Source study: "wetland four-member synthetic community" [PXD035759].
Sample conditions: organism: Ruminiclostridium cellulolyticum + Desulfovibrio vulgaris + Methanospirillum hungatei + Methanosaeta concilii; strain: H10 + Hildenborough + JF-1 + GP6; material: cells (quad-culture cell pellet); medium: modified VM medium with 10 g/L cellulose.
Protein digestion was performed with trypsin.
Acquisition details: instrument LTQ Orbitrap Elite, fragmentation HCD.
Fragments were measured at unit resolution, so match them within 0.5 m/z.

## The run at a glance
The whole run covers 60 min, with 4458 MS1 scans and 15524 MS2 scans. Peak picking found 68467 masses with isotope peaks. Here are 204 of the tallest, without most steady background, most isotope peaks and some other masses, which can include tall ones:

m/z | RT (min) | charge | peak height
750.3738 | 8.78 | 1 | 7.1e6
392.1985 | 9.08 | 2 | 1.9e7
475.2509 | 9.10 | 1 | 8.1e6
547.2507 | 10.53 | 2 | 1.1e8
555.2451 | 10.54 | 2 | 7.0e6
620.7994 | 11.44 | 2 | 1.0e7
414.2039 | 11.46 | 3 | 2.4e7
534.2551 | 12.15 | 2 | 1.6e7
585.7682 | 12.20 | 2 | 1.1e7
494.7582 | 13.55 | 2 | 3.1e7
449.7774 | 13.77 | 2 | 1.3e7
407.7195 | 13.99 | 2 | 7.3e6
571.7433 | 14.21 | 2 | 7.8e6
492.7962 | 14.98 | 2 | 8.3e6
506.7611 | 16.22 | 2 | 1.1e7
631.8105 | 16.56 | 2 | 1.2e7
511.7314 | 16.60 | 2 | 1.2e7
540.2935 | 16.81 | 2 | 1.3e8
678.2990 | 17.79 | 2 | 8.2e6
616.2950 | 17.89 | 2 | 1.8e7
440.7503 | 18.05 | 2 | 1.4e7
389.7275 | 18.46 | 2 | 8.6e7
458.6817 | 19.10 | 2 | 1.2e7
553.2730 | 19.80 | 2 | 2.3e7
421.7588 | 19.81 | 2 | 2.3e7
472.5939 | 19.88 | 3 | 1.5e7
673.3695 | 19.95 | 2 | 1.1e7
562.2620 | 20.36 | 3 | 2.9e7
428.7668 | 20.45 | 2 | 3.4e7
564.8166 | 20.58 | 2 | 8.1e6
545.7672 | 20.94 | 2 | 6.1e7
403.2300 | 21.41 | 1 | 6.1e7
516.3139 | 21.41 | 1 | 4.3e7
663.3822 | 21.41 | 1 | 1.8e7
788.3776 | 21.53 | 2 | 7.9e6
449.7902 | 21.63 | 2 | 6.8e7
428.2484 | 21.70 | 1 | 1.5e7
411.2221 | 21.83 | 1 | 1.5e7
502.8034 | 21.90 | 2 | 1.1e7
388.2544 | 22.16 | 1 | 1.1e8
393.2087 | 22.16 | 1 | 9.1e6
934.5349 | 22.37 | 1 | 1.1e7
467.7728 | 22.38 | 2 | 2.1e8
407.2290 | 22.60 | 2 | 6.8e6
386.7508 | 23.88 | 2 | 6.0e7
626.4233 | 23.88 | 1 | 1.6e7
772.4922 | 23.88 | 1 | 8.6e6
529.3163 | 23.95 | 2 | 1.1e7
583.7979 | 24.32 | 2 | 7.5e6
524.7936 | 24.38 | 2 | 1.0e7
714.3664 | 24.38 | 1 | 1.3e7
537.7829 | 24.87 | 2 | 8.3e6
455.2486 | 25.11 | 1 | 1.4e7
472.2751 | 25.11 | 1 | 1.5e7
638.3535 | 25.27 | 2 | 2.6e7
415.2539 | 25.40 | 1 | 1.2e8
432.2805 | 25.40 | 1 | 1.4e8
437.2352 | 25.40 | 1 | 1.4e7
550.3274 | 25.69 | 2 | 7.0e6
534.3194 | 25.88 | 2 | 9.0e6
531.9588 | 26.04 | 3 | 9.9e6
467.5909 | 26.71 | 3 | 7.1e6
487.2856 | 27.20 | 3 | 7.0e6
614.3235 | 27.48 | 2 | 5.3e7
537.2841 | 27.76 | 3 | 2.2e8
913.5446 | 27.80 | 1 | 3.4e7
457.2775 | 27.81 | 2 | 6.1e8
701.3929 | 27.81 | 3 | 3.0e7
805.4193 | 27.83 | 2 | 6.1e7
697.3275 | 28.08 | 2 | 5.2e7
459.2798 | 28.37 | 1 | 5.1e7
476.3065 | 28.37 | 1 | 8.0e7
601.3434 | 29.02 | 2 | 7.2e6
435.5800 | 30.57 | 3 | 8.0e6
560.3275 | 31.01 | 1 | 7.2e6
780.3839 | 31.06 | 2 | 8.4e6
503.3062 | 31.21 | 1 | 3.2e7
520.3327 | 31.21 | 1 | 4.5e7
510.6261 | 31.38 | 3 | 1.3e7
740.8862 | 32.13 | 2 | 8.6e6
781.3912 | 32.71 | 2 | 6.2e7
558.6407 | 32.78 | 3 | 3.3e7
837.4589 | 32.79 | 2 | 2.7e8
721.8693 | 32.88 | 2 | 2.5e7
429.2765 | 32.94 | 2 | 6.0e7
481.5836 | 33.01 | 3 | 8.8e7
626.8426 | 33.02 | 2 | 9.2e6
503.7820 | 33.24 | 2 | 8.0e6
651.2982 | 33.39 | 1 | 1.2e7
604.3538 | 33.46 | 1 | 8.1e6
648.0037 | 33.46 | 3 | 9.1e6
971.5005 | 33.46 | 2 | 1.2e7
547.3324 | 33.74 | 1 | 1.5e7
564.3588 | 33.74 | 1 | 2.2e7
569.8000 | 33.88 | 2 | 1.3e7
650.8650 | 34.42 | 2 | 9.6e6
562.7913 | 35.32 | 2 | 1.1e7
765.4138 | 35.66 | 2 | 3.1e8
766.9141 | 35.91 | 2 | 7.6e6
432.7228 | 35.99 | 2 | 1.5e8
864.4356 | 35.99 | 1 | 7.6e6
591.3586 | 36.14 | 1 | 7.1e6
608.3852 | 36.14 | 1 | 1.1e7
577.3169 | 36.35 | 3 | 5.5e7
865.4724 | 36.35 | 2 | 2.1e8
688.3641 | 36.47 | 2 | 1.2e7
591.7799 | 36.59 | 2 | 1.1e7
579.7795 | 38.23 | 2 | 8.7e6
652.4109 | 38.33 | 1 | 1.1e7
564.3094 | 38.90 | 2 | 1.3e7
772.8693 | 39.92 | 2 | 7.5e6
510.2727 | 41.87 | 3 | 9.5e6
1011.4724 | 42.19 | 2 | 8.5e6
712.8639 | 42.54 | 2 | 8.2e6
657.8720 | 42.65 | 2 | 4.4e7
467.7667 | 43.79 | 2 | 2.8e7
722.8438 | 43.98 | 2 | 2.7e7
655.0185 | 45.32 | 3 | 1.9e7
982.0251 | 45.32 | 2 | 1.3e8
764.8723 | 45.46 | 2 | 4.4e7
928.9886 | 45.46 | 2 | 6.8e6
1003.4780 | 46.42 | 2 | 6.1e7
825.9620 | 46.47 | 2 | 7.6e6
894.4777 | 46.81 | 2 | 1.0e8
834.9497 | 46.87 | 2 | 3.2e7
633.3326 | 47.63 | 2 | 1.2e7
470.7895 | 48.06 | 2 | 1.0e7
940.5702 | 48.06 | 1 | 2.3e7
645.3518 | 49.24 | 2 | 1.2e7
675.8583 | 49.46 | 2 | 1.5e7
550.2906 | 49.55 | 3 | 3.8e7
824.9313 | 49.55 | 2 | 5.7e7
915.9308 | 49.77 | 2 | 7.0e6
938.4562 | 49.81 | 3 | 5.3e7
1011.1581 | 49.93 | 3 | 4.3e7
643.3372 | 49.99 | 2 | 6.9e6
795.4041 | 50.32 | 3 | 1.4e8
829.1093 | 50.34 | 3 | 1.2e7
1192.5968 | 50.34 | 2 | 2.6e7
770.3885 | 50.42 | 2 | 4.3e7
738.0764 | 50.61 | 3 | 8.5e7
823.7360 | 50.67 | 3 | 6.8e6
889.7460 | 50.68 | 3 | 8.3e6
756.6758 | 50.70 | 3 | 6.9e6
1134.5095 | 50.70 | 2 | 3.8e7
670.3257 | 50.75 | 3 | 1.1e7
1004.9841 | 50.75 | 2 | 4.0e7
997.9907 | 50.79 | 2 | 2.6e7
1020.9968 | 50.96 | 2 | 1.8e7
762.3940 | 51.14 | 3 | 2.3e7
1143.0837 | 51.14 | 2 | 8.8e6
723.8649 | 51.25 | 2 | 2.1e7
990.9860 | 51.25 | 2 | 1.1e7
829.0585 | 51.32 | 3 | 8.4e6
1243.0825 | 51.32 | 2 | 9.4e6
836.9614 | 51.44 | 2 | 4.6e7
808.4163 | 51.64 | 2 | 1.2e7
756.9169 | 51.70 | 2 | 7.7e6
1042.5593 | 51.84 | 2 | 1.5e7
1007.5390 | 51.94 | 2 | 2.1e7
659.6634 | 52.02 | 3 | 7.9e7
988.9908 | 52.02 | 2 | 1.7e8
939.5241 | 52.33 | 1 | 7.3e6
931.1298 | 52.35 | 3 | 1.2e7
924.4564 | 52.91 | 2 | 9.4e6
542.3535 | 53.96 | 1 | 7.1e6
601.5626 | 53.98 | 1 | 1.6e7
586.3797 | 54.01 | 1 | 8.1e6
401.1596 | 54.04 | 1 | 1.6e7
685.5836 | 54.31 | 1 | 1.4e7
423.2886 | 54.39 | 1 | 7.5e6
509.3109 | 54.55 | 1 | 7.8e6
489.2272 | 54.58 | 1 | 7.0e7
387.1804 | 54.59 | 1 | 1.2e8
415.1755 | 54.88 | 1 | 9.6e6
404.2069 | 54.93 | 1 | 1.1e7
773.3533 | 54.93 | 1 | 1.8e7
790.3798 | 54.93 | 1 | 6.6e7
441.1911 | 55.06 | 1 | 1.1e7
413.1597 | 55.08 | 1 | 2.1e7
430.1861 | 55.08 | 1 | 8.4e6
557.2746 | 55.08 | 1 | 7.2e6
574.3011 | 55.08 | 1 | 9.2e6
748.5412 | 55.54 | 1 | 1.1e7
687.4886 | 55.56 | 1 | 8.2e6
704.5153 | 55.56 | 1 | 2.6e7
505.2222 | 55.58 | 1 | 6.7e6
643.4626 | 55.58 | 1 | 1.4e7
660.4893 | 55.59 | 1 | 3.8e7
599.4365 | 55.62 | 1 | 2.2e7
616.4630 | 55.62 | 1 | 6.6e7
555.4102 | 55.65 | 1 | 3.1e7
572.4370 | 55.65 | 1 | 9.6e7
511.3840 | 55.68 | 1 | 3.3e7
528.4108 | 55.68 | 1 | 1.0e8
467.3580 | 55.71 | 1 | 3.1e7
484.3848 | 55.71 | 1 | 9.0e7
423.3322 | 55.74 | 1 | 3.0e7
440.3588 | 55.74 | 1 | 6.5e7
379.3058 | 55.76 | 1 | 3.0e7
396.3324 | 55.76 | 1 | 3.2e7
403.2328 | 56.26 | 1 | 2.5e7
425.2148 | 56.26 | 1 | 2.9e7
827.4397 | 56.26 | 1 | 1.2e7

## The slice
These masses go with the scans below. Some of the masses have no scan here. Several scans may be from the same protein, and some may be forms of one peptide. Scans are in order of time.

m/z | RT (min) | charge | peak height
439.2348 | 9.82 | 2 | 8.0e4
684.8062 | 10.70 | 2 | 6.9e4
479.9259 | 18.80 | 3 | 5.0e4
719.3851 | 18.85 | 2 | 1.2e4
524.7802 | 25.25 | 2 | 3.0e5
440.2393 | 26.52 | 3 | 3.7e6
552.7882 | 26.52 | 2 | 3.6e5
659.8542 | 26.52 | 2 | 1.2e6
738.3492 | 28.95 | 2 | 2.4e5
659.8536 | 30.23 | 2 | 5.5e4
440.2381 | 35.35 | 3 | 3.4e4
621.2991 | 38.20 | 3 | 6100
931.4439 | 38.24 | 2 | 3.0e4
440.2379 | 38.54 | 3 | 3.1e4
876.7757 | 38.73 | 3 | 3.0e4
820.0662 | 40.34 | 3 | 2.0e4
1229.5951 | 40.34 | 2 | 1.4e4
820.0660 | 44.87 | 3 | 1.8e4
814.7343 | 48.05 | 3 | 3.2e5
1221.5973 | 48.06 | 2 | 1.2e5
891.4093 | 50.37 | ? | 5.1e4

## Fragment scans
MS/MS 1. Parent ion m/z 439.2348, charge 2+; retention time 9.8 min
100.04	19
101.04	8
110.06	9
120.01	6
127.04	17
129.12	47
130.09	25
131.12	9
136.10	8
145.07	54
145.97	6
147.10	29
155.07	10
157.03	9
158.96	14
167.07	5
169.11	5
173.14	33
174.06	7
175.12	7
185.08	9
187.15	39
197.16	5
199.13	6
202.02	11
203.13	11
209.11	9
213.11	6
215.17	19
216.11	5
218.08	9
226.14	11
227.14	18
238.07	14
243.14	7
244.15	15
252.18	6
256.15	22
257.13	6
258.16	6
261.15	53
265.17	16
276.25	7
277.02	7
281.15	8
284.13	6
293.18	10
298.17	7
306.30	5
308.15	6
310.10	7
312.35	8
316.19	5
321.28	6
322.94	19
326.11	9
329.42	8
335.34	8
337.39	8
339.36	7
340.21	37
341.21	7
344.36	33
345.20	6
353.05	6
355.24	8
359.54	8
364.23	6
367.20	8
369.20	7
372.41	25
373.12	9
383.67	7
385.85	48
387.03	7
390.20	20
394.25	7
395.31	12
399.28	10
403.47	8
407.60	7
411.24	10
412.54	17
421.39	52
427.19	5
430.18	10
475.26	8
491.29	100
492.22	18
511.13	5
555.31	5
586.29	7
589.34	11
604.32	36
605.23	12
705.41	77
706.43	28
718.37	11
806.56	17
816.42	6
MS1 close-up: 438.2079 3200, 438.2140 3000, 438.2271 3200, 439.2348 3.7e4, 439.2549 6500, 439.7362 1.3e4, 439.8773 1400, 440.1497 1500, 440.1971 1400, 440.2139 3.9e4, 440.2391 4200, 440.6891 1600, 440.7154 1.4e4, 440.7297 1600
Ranking:
1. ATTITENK (0.99)
Matched peaks: y1-H2O 129.12, a2 145.07, y1 147.10, b2-H2O 155.07, b2 173.14, y2-H2O 243.14, y2-NH3 244.15, b3-H2O 256.15, y2 261.15, b4-H2O 369.20, y3 390.20, precursor-H2O(2+) 430.18, y4 491.29, y4 M+1 492.22, y5-H2O 586.29, a6 589.34, y5 604.32, y5 M+1 605.23, y6 705.41, y6 M+1 706.43, y7 806.56

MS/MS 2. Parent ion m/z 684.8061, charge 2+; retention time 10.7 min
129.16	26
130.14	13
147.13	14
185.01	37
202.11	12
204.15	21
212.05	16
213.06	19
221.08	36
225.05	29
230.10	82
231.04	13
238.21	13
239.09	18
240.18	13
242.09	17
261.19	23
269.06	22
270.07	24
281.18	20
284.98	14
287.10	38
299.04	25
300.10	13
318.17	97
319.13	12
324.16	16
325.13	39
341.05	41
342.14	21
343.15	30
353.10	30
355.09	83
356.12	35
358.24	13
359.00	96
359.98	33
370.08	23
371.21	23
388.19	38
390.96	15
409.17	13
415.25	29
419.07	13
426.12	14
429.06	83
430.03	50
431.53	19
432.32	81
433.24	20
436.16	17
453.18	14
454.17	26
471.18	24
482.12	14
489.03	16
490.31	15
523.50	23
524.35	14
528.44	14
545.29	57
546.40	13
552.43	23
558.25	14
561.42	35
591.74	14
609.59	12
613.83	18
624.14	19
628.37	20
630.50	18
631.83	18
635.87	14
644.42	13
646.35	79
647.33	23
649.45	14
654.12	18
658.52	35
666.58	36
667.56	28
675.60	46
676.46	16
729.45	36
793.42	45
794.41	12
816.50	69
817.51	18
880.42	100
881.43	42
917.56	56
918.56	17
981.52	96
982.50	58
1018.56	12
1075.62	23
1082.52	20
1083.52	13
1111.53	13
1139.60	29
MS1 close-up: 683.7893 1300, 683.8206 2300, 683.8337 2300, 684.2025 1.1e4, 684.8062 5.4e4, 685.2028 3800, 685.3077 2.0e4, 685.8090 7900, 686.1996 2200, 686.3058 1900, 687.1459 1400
Ranking:
1. DNGTTSM[Oxidation]TLNGGGK (0.99)
Matched peaks: y1-H2O 129.16, y1 147.13, a2 202.11, y2 204.15, b2-H2O 212.05, b2-NH3 213.06, b2 230.10, y3 261.19, b3-H2O 269.06, b3-NH3 270.07, b3 287.10, y4 318.17, b4-H2O 370.08, b4 388.19, y5-NH3 415.25, y5 432.32, y5 M+1 433.24, b5-H2O 471.18, y6 545.29, y6 M+1 546.40, b6-H2O 558.25, y7-H2O 628.37, y7 646.35, y7 M+1 647.33, precursor-H2O(2+) 675.60, y8 793.42, y8 M+1 794.41, y9 880.42, y9 M+1 881.43, y10 981.52, y10 M+1 982.50, y11 1082.52, y11 M+1 1083.52, y12 1139.60

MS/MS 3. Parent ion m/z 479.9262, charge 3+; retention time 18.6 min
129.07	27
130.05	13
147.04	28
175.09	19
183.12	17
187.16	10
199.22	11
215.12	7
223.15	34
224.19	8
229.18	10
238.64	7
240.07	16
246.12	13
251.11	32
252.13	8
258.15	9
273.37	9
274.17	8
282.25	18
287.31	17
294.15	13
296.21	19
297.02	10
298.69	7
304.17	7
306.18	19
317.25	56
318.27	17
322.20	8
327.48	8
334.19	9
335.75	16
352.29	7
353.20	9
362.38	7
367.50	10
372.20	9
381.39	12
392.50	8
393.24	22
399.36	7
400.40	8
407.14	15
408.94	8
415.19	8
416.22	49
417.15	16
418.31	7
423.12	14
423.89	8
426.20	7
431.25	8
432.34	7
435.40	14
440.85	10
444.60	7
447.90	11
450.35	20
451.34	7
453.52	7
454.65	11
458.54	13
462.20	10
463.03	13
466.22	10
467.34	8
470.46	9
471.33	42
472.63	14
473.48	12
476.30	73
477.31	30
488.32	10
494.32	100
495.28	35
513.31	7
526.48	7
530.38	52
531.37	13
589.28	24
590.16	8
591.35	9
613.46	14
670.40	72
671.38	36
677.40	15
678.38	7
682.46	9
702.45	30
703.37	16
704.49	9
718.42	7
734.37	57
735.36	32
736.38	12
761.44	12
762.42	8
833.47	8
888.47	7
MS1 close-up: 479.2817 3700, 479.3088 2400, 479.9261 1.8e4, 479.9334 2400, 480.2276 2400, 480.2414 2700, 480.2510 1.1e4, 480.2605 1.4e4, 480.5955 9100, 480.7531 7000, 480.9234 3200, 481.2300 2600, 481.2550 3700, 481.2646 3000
Ranking:
1. HIAATPIGM[Oxidation]NVAAR (0.99)
Matched peaks: y1 175.09, a2 223.15, y2-NH3 229.18, y2 246.12, b2 251.11, a3 294.15, b6(2+) 296.21, b3-H2O 304.17, y3 317.25, b3 322.20, b8(2+) 381.39, b4 393.24, y4 416.22, y4 M+1 417.15, b9(2+) 454.65, b5-H2O 476.30, b5-H2O M+1 477.31, b5 494.32, b5 M+1 495.28, y5-NH3 513.31, y5 530.38, y5 M+1 531.37, b6 591.35, y6 677.40, y6 M+1 678.38, y7 734.37, y7 M+1 735.36, b8 761.44

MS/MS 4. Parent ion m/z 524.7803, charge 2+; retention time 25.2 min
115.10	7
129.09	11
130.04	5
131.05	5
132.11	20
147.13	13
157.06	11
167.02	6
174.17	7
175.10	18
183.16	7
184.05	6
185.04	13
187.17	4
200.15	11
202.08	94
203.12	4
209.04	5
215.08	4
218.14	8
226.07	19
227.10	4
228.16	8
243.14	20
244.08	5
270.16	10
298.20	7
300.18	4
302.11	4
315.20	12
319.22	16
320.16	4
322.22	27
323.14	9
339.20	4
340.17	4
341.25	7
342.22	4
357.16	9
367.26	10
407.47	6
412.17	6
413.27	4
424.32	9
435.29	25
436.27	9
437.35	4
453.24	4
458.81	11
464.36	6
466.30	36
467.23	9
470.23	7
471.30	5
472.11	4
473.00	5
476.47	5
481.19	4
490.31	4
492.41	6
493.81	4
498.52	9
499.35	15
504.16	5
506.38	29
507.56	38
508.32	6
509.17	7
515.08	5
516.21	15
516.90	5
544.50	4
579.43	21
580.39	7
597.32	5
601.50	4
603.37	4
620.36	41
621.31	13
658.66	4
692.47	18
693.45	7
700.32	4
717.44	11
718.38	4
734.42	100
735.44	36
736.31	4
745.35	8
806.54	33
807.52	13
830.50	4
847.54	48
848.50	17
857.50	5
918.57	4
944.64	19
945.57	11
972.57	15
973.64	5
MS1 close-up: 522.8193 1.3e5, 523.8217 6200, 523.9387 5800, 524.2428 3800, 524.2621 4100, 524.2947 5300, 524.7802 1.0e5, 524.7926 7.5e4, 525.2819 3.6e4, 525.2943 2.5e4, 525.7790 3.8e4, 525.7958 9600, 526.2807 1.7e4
Ranking:
1. SNINNALFR (0.99)
Matched peaks: y1-H2O 157.06, a2 174.17, y1 175.10, b2-NH3 185.04, b2 202.08, b3-NH3 298.20, b3 315.20, y2 322.22, b4-NH3 412.17, y7(2+) 424.32, y3 435.29, y3 M+1 436.27, y4 506.38, b6-NH3 597.32, y5-NH3 603.37, y5 620.36, y5 M+1 621.31, y6 734.42, y6 M+1 735.44, y7-NH3 830.50, y7 847.54, y7 M+1 848.50, b8-NH3 857.50

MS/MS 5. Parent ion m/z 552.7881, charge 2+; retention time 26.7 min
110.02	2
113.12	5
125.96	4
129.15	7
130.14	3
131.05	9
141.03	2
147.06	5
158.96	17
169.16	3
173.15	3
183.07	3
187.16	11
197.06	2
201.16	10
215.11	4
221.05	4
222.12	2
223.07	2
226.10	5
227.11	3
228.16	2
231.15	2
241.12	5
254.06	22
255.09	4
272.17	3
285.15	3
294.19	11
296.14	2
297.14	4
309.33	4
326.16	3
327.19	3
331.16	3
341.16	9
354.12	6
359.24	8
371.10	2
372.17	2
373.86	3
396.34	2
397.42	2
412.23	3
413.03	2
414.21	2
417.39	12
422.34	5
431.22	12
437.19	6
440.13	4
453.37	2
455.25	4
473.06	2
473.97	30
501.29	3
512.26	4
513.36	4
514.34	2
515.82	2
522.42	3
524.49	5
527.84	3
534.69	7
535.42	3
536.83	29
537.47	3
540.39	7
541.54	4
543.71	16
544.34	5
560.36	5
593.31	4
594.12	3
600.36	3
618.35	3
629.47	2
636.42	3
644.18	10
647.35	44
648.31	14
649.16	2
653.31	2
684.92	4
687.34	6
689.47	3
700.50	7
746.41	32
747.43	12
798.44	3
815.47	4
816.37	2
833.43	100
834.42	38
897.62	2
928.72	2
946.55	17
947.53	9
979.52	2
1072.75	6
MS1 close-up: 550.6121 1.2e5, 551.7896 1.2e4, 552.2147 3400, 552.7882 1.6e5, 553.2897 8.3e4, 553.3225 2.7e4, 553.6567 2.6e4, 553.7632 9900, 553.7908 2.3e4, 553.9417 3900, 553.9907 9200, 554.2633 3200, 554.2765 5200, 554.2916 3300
Ranking:
1. GTISVSEHFK (0.99)
Matched peaks: imm. H 110.02, y1-H2O 129.15, a2 131.05, b2-H2O 141.03, y1 147.06, b2 158.96, b3-H2O 254.06, b3 272.17, y2 294.19, b4-H2O 341.16, b4 359.24, y3-NH3 414.21, y7(2+) 417.39, y3 431.22, y8(2+) 473.97, precursor-H2O(2+) 543.71, y4 560.36, y5 647.35, y5 M+1 648.31, y6 746.41, y6 M+1 747.43, y7-H2O 815.47, y7 833.43, y7 M+1 834.42, y8 946.55, y8 M+1 947.53

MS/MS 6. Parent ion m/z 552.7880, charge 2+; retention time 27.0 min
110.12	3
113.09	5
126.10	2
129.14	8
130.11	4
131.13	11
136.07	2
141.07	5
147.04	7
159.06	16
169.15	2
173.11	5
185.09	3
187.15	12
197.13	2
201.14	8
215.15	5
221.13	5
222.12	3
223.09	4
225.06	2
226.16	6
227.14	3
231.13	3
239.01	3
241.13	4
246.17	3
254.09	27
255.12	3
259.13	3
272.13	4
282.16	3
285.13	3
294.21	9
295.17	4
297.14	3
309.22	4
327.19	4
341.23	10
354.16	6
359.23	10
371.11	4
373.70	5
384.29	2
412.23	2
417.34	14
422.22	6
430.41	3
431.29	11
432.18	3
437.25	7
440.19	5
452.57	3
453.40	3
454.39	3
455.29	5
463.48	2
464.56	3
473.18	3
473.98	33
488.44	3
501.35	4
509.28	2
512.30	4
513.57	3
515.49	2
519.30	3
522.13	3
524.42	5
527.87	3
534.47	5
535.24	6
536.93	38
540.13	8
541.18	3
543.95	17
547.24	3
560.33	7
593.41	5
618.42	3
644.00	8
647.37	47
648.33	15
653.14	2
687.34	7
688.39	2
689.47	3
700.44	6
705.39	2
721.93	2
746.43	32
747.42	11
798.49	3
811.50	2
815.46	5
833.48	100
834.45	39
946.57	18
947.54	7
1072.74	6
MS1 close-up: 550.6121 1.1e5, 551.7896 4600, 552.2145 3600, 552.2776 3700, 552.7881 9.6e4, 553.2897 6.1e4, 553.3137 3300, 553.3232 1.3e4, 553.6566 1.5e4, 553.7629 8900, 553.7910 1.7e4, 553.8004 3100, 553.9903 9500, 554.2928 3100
The same precursor as scan 5 and at about the same time. Recurring here: that scan's y3, y4, y5, y6, y7, y7(2+), y8 and y8(2+).
Ranking:
1. GTISVSEHFK (0.99)
Matched peaks: imm. H 110.12, y1-H2O 129.14, a2 131.13, b2-H2O 141.07, b2 159.06, b3-H2O 254.09, b3 272.13, y2 294.21, b4-H2O 341.23, b4 359.23, y7(2+) 417.34, y3 431.29, y3 M+1 432.18, y8(2+) 473.98, precursor-H2O(2+) 543.95, y4 560.33, y5 647.37, y5 M+1 648.33, y6 746.43, y6 M+1 747.42, b8 811.50, y7-H2O 815.46, y7 833.48, y7 M+1 834.45, y8 946.57, y8 M+1 947.54

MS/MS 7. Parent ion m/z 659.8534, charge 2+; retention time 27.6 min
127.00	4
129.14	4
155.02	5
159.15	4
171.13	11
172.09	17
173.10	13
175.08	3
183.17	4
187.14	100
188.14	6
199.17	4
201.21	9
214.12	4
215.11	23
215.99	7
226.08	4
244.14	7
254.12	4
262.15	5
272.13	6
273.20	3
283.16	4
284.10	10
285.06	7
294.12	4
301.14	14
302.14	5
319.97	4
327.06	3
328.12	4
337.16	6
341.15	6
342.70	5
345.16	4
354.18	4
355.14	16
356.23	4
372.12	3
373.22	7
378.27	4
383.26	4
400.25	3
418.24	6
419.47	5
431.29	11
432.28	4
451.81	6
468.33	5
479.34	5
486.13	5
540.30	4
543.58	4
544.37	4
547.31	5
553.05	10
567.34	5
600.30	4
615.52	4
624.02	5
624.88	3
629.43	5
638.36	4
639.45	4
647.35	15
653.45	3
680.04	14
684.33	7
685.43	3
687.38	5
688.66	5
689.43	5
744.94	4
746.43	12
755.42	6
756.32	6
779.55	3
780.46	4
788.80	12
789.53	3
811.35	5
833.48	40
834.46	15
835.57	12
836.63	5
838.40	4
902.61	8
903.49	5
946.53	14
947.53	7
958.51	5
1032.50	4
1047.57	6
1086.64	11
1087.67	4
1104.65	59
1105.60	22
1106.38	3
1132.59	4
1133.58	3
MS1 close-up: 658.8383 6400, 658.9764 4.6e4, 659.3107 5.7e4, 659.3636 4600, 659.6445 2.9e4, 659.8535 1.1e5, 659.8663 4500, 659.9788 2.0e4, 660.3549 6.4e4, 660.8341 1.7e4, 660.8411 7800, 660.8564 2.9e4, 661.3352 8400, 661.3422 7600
Compared with scan 5, the neutral mass is about 214.13 Da heavier. The two peak together, so the shorter may have broken off the longer in the ion source. Shared peaks include that scan's y2, y3, y5, y6, y7 and y8. Shifted by that mass: that scan's b2 to 373.22 (b4 here).
Ranking:
1. TIGTISVSEHFK (0.99)
Matched peaks: y1-H2O 129.14, a2 187.14, b2 215.11, a3 244.14, b3-H2O 254.12, b3 272.13, y2 294.12, a4 345.16, b4-H2O 355.14, b4 373.22, y3 431.29, y3 M+1 432.28, b5-H2O 468.33, y10(2+) 553.05, y5 647.35, y6 746.43, y7 833.48, y7 M+1 834.46, y8 946.53, y8 M+1 947.53, y9 1047.57, y10-H2O 1086.64, y10 1104.65, y10 M+1 1105.60

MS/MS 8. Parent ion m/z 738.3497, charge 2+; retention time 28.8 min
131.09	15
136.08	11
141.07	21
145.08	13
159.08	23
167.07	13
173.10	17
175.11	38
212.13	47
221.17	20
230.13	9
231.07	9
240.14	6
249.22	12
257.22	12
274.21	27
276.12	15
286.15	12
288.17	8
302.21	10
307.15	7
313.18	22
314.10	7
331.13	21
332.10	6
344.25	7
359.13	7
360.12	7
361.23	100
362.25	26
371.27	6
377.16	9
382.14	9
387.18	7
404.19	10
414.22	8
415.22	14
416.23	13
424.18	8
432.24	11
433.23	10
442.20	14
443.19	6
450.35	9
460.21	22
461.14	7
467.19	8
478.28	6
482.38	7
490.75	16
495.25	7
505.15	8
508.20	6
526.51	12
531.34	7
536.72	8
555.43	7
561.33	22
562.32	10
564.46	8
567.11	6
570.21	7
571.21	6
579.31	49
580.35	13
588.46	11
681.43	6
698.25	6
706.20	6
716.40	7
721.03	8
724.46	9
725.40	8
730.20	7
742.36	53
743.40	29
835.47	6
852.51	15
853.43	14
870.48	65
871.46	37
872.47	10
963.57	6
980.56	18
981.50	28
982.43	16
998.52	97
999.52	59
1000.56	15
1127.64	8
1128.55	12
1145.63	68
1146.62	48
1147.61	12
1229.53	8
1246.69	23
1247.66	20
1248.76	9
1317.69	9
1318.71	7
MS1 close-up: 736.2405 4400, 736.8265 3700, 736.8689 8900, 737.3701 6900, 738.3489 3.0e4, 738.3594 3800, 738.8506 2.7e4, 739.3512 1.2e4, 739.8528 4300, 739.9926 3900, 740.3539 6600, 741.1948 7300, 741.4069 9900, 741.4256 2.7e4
Ranking:
1. GTATFQQYW[Dioxidation]SVR (0.90)
Matched peaks: a2 131.09, imm. Y 136.08, b2-H2O 141.07, b2 159.08, y1 175.11, b3-H2O 212.13, b3 230.13, y2-NH3 257.22, y2 274.21, b4-H2O 313.18, b4 331.13, y3-NH3 344.25, y3 361.23, y3 M+1 362.25, a5 450.35, b5-H2O 460.21, b5-H2O M+1 461.14, b5 478.28, y4-H2O 561.33, y4 579.31, y4 M+1 580.35, b7-H2O 716.40, y5 742.36, y5 M+1 743.40, y6 870.48, y6 M+1 871.46, y7-NH3 981.50, y7-NH3 M+1 982.43, y7 998.52, y7 M+1 999.52, y8-H2O 1127.64, y8-NH3 1128.55, y8 1145.63, y8 M+1 1146.62, y9-NH3 1229.53, y9 1246.69, y9 M+1 1247.66, y10 1317.69, y10 M+1 1318.71

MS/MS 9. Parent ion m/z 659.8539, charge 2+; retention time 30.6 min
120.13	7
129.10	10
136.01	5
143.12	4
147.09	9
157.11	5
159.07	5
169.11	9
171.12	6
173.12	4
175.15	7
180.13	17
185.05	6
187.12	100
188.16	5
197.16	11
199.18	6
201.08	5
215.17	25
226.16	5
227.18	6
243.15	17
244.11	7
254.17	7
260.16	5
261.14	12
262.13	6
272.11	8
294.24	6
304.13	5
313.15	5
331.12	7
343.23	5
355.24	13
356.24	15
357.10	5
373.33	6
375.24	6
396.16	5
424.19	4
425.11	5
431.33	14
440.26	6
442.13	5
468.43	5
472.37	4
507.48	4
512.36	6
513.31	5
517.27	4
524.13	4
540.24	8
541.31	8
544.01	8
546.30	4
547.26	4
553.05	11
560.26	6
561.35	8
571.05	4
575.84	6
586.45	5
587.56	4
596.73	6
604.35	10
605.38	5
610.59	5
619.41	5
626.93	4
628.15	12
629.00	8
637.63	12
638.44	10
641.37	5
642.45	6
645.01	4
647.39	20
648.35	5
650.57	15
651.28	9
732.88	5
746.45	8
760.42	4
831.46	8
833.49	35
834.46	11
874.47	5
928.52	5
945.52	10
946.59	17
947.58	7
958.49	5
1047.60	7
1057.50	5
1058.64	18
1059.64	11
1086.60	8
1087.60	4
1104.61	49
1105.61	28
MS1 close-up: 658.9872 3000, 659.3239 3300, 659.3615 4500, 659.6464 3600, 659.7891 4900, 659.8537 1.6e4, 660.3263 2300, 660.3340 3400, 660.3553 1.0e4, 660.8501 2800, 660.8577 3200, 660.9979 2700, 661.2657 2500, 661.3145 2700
The same precursor as scan 7, but 3 min later. The peaks in common include scan 7's y3, y5, y6, y7, y8, y9, y10 and y10(2+).
Ranking:
1. TIGTISVSEHFK (0.99)
Matched peaks: imm. F 120.13, y1-H2O 129.10, y1 147.09, a2 187.12, b2-H2O 197.16, b2 215.17, b3-H2O 254.17, y2 294.24, b4-H2O 355.24, b4-NH3 356.24, b4 373.33, y3 431.33, b5-H2O 468.43, y10(2+) 553.05, y4 560.26, y5 647.39, y5 M+1 648.35, y6 746.45, y7 833.49, y7 M+1 834.46, y8-H2O 928.52, y8 946.59, y8 M+1 947.58, y9 1047.60, y10-H2O 1086.60, y10 1104.61, y10 M+1 1105.61

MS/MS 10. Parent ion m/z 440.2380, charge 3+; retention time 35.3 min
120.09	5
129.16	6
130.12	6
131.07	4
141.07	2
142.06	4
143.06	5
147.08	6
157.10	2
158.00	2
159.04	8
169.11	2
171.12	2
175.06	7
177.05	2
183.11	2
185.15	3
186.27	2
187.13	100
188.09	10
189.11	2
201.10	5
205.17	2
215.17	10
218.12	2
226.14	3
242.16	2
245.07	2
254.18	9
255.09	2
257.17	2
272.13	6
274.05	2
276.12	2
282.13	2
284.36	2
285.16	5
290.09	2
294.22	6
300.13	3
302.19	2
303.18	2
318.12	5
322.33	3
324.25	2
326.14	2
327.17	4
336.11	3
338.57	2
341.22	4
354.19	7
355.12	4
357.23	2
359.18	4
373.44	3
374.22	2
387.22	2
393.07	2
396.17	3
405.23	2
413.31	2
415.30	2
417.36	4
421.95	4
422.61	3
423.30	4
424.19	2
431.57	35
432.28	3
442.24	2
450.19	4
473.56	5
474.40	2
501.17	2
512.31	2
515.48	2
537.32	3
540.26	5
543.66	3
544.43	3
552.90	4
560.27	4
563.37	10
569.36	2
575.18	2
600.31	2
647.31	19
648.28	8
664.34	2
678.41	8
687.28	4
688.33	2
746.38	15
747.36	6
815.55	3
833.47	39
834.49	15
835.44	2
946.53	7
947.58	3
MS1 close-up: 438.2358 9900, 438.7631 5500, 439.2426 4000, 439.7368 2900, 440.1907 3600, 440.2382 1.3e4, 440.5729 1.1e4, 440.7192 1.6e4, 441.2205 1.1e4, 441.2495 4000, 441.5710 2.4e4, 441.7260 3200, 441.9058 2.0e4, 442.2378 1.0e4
Same neutral mass as scan 7, in a different charge state, but 8 min later. Shared peaks include that scan's b2, b3, y2, y5, y6, y7, y8 and y10(2+).
Ranking:
1. TIGTISVSEHFK (0.99)
Matched peaks: imm. F 120.09, y1-H2O 129.16, y1 147.08, a2 187.13, b2 215.17, b3-H2O 254.18, b3 272.13, y2 294.22, y3-H2O 413.31, y10(2+) 552.90, y4 560.27, y5 647.31, y5 M+1 648.28, y6 746.38, y6 M+1 747.36, y7 833.47, y7 M+1 834.49, y8 946.53, y8 M+1 947.58

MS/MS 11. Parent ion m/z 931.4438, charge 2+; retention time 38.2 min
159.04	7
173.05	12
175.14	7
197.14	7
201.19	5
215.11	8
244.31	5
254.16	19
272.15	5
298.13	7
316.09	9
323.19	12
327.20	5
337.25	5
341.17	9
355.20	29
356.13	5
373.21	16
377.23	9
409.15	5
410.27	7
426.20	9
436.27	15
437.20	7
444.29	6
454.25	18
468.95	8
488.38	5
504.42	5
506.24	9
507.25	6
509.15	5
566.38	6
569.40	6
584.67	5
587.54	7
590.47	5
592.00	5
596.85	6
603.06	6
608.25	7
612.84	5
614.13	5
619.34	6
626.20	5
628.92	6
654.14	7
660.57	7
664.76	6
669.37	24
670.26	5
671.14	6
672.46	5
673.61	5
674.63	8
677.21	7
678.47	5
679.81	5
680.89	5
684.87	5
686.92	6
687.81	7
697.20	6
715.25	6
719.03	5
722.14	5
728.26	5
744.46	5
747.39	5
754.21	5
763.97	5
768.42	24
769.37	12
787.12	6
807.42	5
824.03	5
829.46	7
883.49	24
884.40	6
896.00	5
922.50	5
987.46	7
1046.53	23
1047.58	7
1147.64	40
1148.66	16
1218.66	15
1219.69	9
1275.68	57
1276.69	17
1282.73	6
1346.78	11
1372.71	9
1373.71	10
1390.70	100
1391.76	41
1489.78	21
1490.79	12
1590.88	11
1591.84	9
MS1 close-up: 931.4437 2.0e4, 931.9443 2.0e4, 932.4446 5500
Ranking:
1. GTITVDGATYDVYETTR (0.99)
Matched peaks: b2 159.04, y1 175.14, a3 244.31, b3-H2O 254.16, b3 272.15, b4-H2O 355.20, b4-H2O M+1 356.13, b4 373.21, y3 377.23, a5 444.29, b5-H2O 454.25, y4-H2O 488.38, y4 506.24, b6-H2O 569.40, b6 587.54, y5 669.37, y5 M+1 670.26, y6 768.42, y6 M+1 769.37, y7 883.49, y7 M+1 884.40, precursor-H2O(2+) 922.50, y8 1046.53, y8 M+1 1047.58, y9 1147.64, y9 M+1 1148.66, y10 1218.66, y10 M+1 1219.69, y11 1275.68, y11 M+1 1276.69, y12-H2O 1372.71, y12-NH3 1373.71, y12 1390.70, y12 M+1 1391.76, y13 1489.78, y13 M+1 1490.79, y14 1590.88, y14 M+1 1591.84

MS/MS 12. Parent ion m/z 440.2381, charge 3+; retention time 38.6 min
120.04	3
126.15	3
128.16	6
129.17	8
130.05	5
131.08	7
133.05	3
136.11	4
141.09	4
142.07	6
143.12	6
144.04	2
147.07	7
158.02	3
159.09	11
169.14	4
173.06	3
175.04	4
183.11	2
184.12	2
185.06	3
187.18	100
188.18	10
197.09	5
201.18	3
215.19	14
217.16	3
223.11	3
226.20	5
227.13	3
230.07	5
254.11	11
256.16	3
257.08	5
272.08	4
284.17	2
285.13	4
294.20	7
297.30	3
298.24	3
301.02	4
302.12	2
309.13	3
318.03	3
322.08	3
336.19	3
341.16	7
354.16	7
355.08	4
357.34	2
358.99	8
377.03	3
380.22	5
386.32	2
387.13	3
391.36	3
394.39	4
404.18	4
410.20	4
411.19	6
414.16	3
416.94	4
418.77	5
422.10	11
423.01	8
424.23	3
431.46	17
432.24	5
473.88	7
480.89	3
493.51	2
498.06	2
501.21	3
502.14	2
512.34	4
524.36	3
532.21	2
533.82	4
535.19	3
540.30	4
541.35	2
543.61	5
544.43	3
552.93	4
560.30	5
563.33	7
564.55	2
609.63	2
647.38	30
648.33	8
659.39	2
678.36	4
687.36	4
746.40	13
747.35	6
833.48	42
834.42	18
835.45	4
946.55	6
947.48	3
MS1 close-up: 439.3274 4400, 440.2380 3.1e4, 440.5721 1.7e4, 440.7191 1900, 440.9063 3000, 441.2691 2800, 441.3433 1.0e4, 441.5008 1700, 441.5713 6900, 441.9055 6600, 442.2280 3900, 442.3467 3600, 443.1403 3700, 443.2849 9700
The same neutral mass as scan 7, at another charge, but 11 min later. The peaks in common include that scan's b2, y2, y3, y5, y6, y7 and y8.
Ranking:
1. TIGTISVSEHFK (0.99)
Matched peaks: imm. F 120.04, y1 147.07, a2 187.18, b2 215.19, b3-H2O 254.11, y2 294.20, y3 431.46, y4 560.30, y5 647.38, y5 M+1 648.33, y6 746.40, y6 M+1 747.35, y7 833.48, y7 M+1 834.42, y8 946.55, y8 M+1 947.48

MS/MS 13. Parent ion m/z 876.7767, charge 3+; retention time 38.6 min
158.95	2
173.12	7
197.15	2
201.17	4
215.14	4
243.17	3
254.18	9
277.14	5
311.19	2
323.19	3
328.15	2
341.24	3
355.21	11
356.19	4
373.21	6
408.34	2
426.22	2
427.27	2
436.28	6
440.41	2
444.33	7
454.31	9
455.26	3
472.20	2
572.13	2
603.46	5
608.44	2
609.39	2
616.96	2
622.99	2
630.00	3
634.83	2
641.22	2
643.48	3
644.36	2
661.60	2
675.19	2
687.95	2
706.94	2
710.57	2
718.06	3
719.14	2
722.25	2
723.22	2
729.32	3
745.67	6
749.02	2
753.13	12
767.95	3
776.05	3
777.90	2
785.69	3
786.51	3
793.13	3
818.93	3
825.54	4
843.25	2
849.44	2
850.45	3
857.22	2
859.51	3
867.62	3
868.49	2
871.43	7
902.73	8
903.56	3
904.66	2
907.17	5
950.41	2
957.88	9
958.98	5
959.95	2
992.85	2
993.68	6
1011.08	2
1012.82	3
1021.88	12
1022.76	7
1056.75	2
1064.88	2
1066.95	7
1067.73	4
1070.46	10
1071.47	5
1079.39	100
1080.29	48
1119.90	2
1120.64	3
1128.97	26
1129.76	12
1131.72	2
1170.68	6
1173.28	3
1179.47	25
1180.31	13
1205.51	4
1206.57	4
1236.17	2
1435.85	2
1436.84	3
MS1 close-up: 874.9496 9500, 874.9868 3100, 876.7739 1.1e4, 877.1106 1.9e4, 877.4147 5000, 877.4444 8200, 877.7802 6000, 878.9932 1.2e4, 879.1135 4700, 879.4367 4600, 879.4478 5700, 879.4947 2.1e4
Compared with scan 11, the neutral mass is about 766.44 Da heavier. The peaks in common include scan 11's b2 and b4. Shifted by that mass: that scan's y5 to 1435.85 (y12 here).
Ranking:
1. GTITVDGATYDVYETTRVNQPSIK (0.99)
Matched peaks: b2 158.95, b3-H2O 254.18, b4-H2O 355.21, b4 373.21, y4 444.33, b5-H2O 454.31, b5-H2O M+1 455.26, y20(3+) 753.13, y13(2+) 767.95, y14(2+) 825.54, y15(2+) 907.17, y16(2+) 957.88, y18(2+) 1021.88, y19-H2O(2+) or y19-NH3(2+) 1070.46, y19(2+) 1079.39, y20(2+) 1128.97, y21(2+) 1179.47, y12 1435.85

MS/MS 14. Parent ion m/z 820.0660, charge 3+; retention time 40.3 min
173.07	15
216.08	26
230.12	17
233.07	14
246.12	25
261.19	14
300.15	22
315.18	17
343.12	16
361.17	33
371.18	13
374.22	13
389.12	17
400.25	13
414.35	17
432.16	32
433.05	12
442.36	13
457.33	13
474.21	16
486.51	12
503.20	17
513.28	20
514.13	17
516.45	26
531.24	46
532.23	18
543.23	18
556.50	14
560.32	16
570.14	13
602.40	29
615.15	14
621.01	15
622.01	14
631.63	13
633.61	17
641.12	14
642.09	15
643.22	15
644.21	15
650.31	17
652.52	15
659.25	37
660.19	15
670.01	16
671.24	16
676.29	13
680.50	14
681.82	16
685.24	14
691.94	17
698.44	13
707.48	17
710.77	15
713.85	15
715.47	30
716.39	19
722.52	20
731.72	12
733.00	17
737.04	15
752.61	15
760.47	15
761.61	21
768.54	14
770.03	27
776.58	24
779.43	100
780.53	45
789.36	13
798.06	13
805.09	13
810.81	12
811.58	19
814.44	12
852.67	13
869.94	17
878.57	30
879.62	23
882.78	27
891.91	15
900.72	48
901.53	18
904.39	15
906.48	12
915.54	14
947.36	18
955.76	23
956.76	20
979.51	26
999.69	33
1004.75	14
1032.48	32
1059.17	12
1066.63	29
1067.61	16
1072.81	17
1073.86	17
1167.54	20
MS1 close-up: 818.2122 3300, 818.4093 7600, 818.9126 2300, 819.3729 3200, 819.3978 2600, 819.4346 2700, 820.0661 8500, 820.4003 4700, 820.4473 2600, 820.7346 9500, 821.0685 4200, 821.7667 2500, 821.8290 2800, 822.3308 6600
Ranking:
1. AASMAVQPYIGESSSTVGTM[Oxidation]IDVK (0.99)
Matched peaks: b3 230.12, y2 246.12, b4-H2O or y3-H2O 343.12, y3 or b4 361.17, b5 432.16, b5 M+1 433.05, y4 474.21, b6-H2O 513.28, b6 531.24, b6 M+1 532.23, y12(2+) 621.01, b7 659.25, b7 M+1 660.19, y13(2+) 685.24, y14(2+) 713.85, y7 779.43, y7 M+1 780.53, y8 878.57, y17(2+) 900.72, y9 979.51, b10 1032.48, y10 1066.63, y10 M+1 1067.61

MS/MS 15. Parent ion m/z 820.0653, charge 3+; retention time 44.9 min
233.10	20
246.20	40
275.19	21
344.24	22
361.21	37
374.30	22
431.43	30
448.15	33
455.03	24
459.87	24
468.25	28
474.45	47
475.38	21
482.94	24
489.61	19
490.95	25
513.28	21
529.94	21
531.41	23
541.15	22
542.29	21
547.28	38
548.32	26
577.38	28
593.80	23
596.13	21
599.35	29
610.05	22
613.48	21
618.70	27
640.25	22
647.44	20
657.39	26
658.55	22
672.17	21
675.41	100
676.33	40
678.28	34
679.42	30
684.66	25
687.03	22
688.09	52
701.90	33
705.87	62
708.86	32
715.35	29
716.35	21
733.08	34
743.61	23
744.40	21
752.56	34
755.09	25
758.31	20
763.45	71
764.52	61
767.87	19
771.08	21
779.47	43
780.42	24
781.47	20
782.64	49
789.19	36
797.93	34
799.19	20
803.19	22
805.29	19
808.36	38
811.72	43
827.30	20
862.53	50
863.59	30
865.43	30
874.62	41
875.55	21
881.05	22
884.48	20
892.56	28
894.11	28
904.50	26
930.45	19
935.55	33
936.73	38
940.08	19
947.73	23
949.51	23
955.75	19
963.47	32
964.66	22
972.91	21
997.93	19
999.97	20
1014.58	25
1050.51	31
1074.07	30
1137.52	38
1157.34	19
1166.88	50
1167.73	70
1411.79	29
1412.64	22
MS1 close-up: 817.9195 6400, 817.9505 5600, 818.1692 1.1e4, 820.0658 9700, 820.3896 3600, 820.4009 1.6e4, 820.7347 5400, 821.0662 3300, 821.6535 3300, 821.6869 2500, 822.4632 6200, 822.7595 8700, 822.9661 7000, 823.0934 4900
Ranking:
1. AASM[Oxidation]AVQPYIGESSSTVGTMIDVK (0.99)
Matched peaks: y2 246.20, y3-NH3 344.24, y3 361.21, b5 448.15, y4 474.45, y4 M+1 475.38, b6 547.28, b7 675.41, b7 M+1 676.33, y14(2+) 705.87, y7 763.45, b16(2+) 799.19, y8 862.53, y8 M+1 863.59, y17(2+) 892.56, b9 935.55, y9 963.47, y9 M+1 964.66, y10 1050.51, y11 1137.52

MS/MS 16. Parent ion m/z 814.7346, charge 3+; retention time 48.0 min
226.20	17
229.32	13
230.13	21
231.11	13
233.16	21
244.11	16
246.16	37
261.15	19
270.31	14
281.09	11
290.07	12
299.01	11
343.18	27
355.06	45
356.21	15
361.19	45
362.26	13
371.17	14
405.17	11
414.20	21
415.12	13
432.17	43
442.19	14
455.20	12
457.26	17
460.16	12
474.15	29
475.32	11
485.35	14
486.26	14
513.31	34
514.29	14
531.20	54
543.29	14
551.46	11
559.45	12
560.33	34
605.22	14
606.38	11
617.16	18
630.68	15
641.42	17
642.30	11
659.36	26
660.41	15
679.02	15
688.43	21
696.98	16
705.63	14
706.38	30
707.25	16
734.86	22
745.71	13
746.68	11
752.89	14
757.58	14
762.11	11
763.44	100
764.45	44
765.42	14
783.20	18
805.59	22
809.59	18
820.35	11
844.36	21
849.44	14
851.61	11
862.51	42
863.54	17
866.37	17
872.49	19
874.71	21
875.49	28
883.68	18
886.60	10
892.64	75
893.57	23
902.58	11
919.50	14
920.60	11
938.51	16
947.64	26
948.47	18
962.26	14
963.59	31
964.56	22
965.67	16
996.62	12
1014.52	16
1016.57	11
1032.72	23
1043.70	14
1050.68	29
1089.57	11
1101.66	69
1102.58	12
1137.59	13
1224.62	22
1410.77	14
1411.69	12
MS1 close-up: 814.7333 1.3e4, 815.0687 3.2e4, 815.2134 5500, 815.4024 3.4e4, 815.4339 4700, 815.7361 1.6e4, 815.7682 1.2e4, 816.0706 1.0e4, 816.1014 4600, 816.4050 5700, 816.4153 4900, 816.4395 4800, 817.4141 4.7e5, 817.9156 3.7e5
Against scan 15, this peptide measures about 15.99 Da lighter. Recurring here: scan 15's y2, y7, y8, y9, y10, y11 and y17(2+). Moved by the same mass: scan 15's b5 to 432.17, b6 to 531.20, b7 to 659.36.
Ranking:
1. AASMAVQPYIGESSSTVGTMIDVK (0.99)
Matched peaks: b3 230.13, y2 246.16, b4-H2O or y3-H2O 343.18, y3 or b4 361.19, b5-H2O 414.20, b5 432.17, y4-NH3 457.26, b6-H2O 513.31, b6-H2O M+1 514.29, b6 531.20, y5 605.22, b7 659.36, b14(2+) or y14-H2O(2+) 696.98, y6 706.38, y6 M+1 707.25, y7 763.44, y7 M+1 764.45, y8 862.51, y8 M+1 863.54, y17(2+) 892.64, b9 or b19(2+) 919.50, y9 963.59, y9 M+1 964.56, b10-H2O 1014.52, y10 1050.68, b11 1089.57, y11 1137.59, y12 1224.62, y14 1410.77, y14 M+1 1411.69

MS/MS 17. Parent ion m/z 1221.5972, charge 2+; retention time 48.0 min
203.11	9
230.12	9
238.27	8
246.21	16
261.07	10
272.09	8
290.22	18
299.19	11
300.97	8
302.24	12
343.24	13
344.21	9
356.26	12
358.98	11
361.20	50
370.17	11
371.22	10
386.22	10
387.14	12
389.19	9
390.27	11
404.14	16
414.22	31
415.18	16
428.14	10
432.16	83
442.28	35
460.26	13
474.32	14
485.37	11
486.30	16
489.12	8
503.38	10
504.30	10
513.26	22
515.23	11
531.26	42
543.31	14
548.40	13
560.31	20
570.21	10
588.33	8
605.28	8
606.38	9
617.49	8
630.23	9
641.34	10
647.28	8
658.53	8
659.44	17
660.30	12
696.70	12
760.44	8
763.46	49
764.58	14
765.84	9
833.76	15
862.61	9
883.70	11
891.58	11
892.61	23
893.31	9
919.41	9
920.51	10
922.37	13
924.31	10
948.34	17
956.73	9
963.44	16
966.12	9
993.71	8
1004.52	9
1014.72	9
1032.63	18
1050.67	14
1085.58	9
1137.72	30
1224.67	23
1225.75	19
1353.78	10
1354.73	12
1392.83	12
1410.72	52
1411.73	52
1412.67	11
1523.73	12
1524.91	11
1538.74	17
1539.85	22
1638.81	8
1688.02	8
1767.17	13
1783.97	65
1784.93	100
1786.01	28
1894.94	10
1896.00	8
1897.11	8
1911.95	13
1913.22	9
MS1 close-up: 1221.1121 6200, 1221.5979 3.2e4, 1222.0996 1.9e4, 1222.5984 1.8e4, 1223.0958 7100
The same neutral mass as scan 16, at another charge and at about the same time. The peaks in common include that scan's y7, y8, y9, y10, y11, y12, y14 and y17(2+).
Ranking:
1. AASMAVQPYIGESSSTVGTMIDVK (0.98)
Matched peaks: b3 230.12, y2 246.21, b4-H2O or y3-H2O 343.24, y3 or b4 361.20, a5 404.14, b5-H2O 414.22, b5 432.16, y4 474.32, a6 503.38, b6-H2O 513.26, b6 531.26, y5-NH3 588.33, y5 605.28, b7-H2O 641.34, b7 659.44, y7 763.46, y7 M+1 764.58, y8 862.61, a9 891.58, y17(2+) 892.61, b9 919.41, y18(2+) 956.73, y9 963.44, a10 1004.52, b10 1032.63, y10 1050.67, y11 1137.72, y12 1224.67, y12 M+1 1225.75, y13 1353.78, b14 1392.83, y14 1410.72, y14 M+1 1411.73, y15 1523.73, y15 M+1 1524.91, y17 1783.97, y18-NH3 1894.94, y18-NH3 M+1 1896.00, y18 1911.95

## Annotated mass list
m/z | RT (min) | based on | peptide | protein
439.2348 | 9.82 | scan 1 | ATTITENK | Endo-1,4-beta-xylanase (B8I7X1)
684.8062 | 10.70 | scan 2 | DNGTTSM[Oxidation]TLNGGGK | Endo-1,4-beta-xylanase (B8I7X1)
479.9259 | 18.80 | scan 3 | HIAATPIGM[Oxidation]NVAAR | Fluoroacetyl-CoA-specific thioesterase-like domain-containing protein (B8I4C0)
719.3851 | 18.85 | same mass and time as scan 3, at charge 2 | HIAATPIGM[Oxidation]NVAAR | Fluoroacetyl-CoA-specific thioesterase-like domain-containing protein (B8I4C0)
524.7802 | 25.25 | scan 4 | SNINNALFR | Endo-1,4-beta-xylanase (B8I7X1)
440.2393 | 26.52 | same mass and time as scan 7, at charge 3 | TIGTISVSEHFK | Endo-1,4-beta-xylanase (B8I7X1)
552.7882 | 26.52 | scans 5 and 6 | GTISVSEHFK | Endo-1,4-beta-xylanase (B8I7X1)
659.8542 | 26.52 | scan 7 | TIGTISVSEHFK | Endo-1,4-beta-xylanase (B8I7X1)
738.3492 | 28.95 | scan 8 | GTATFQQYW[Dioxidation]SVR | Endo-1,4-beta-xylanase (B8I7X1)
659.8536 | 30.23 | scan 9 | TIGTISVSEHFK | Endo-1,4-beta-xylanase (B8I7X1)
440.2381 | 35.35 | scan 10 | TIGTISVSEHFK | Endo-1,4-beta-xylanase (B8I7X1)
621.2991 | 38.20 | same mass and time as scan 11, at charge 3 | GTITVDGATYDVYETTR | Endo-1,4-beta-xylanase (B8I7X1)
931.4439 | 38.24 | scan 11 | GTITVDGATYDVYETTR | Endo-1,4-beta-xylanase (B8I7X1)
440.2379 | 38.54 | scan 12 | TIGTISVSEHFK | Endo-1,4-beta-xylanase (B8I7X1)
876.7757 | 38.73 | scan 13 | GTITVDGATYDVYETTRVNQPSIK | Endo-1,4-beta-xylanase (B8I7X1)
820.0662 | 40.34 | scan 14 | AASMAVQPYIGESSSTVGTM[Oxidation]IDVK | Fluoroacetyl-CoA-specific thioesterase-like domain-containing protein (B8I4C0)
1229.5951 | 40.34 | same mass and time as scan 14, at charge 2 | AASMAVQPYIGESSSTVGTM[Oxidation]IDVK | Fluoroacetyl-CoA-specific thioesterase-like domain-containing protein (B8I4C0)
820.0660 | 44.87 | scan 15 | AASM[Oxidation]AVQPYIGESSSTVGTMIDVK | Fluoroacetyl-CoA-specific thioesterase-like domain-containing protein (B8I4C0)
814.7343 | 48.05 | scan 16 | AASMAVQPYIGESSSTVGTMIDVK | Fluoroacetyl-CoA-specific thioesterase-like domain-containing protein (B8I4C0)
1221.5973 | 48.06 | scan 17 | AASMAVQPYIGESSSTVGTMIDVK | Fluoroacetyl-CoA-specific thioesterase-like domain-containing protein (B8I4C0)
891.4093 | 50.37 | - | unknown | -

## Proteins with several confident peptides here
- Scans 1, 2, 4, 5, 6, 7, 8, 9, 10, 11, 12 and 13: 8 peptides of Endo-1,4-beta-xylanase (Ccel_0750, B8I7X1). These scans cover residues 27-34, 48-61, 67-75, 139-174 and 179-190 of its 298 residues.
- Scans 3, 14, 15, 16 and 17: 2 peptides of Fluoroacetyl-CoA-specific thioesterase-like domain-containing protein (Ccel_0086, B8I4C0). These scans cover residues 44-81 of its 130 residues.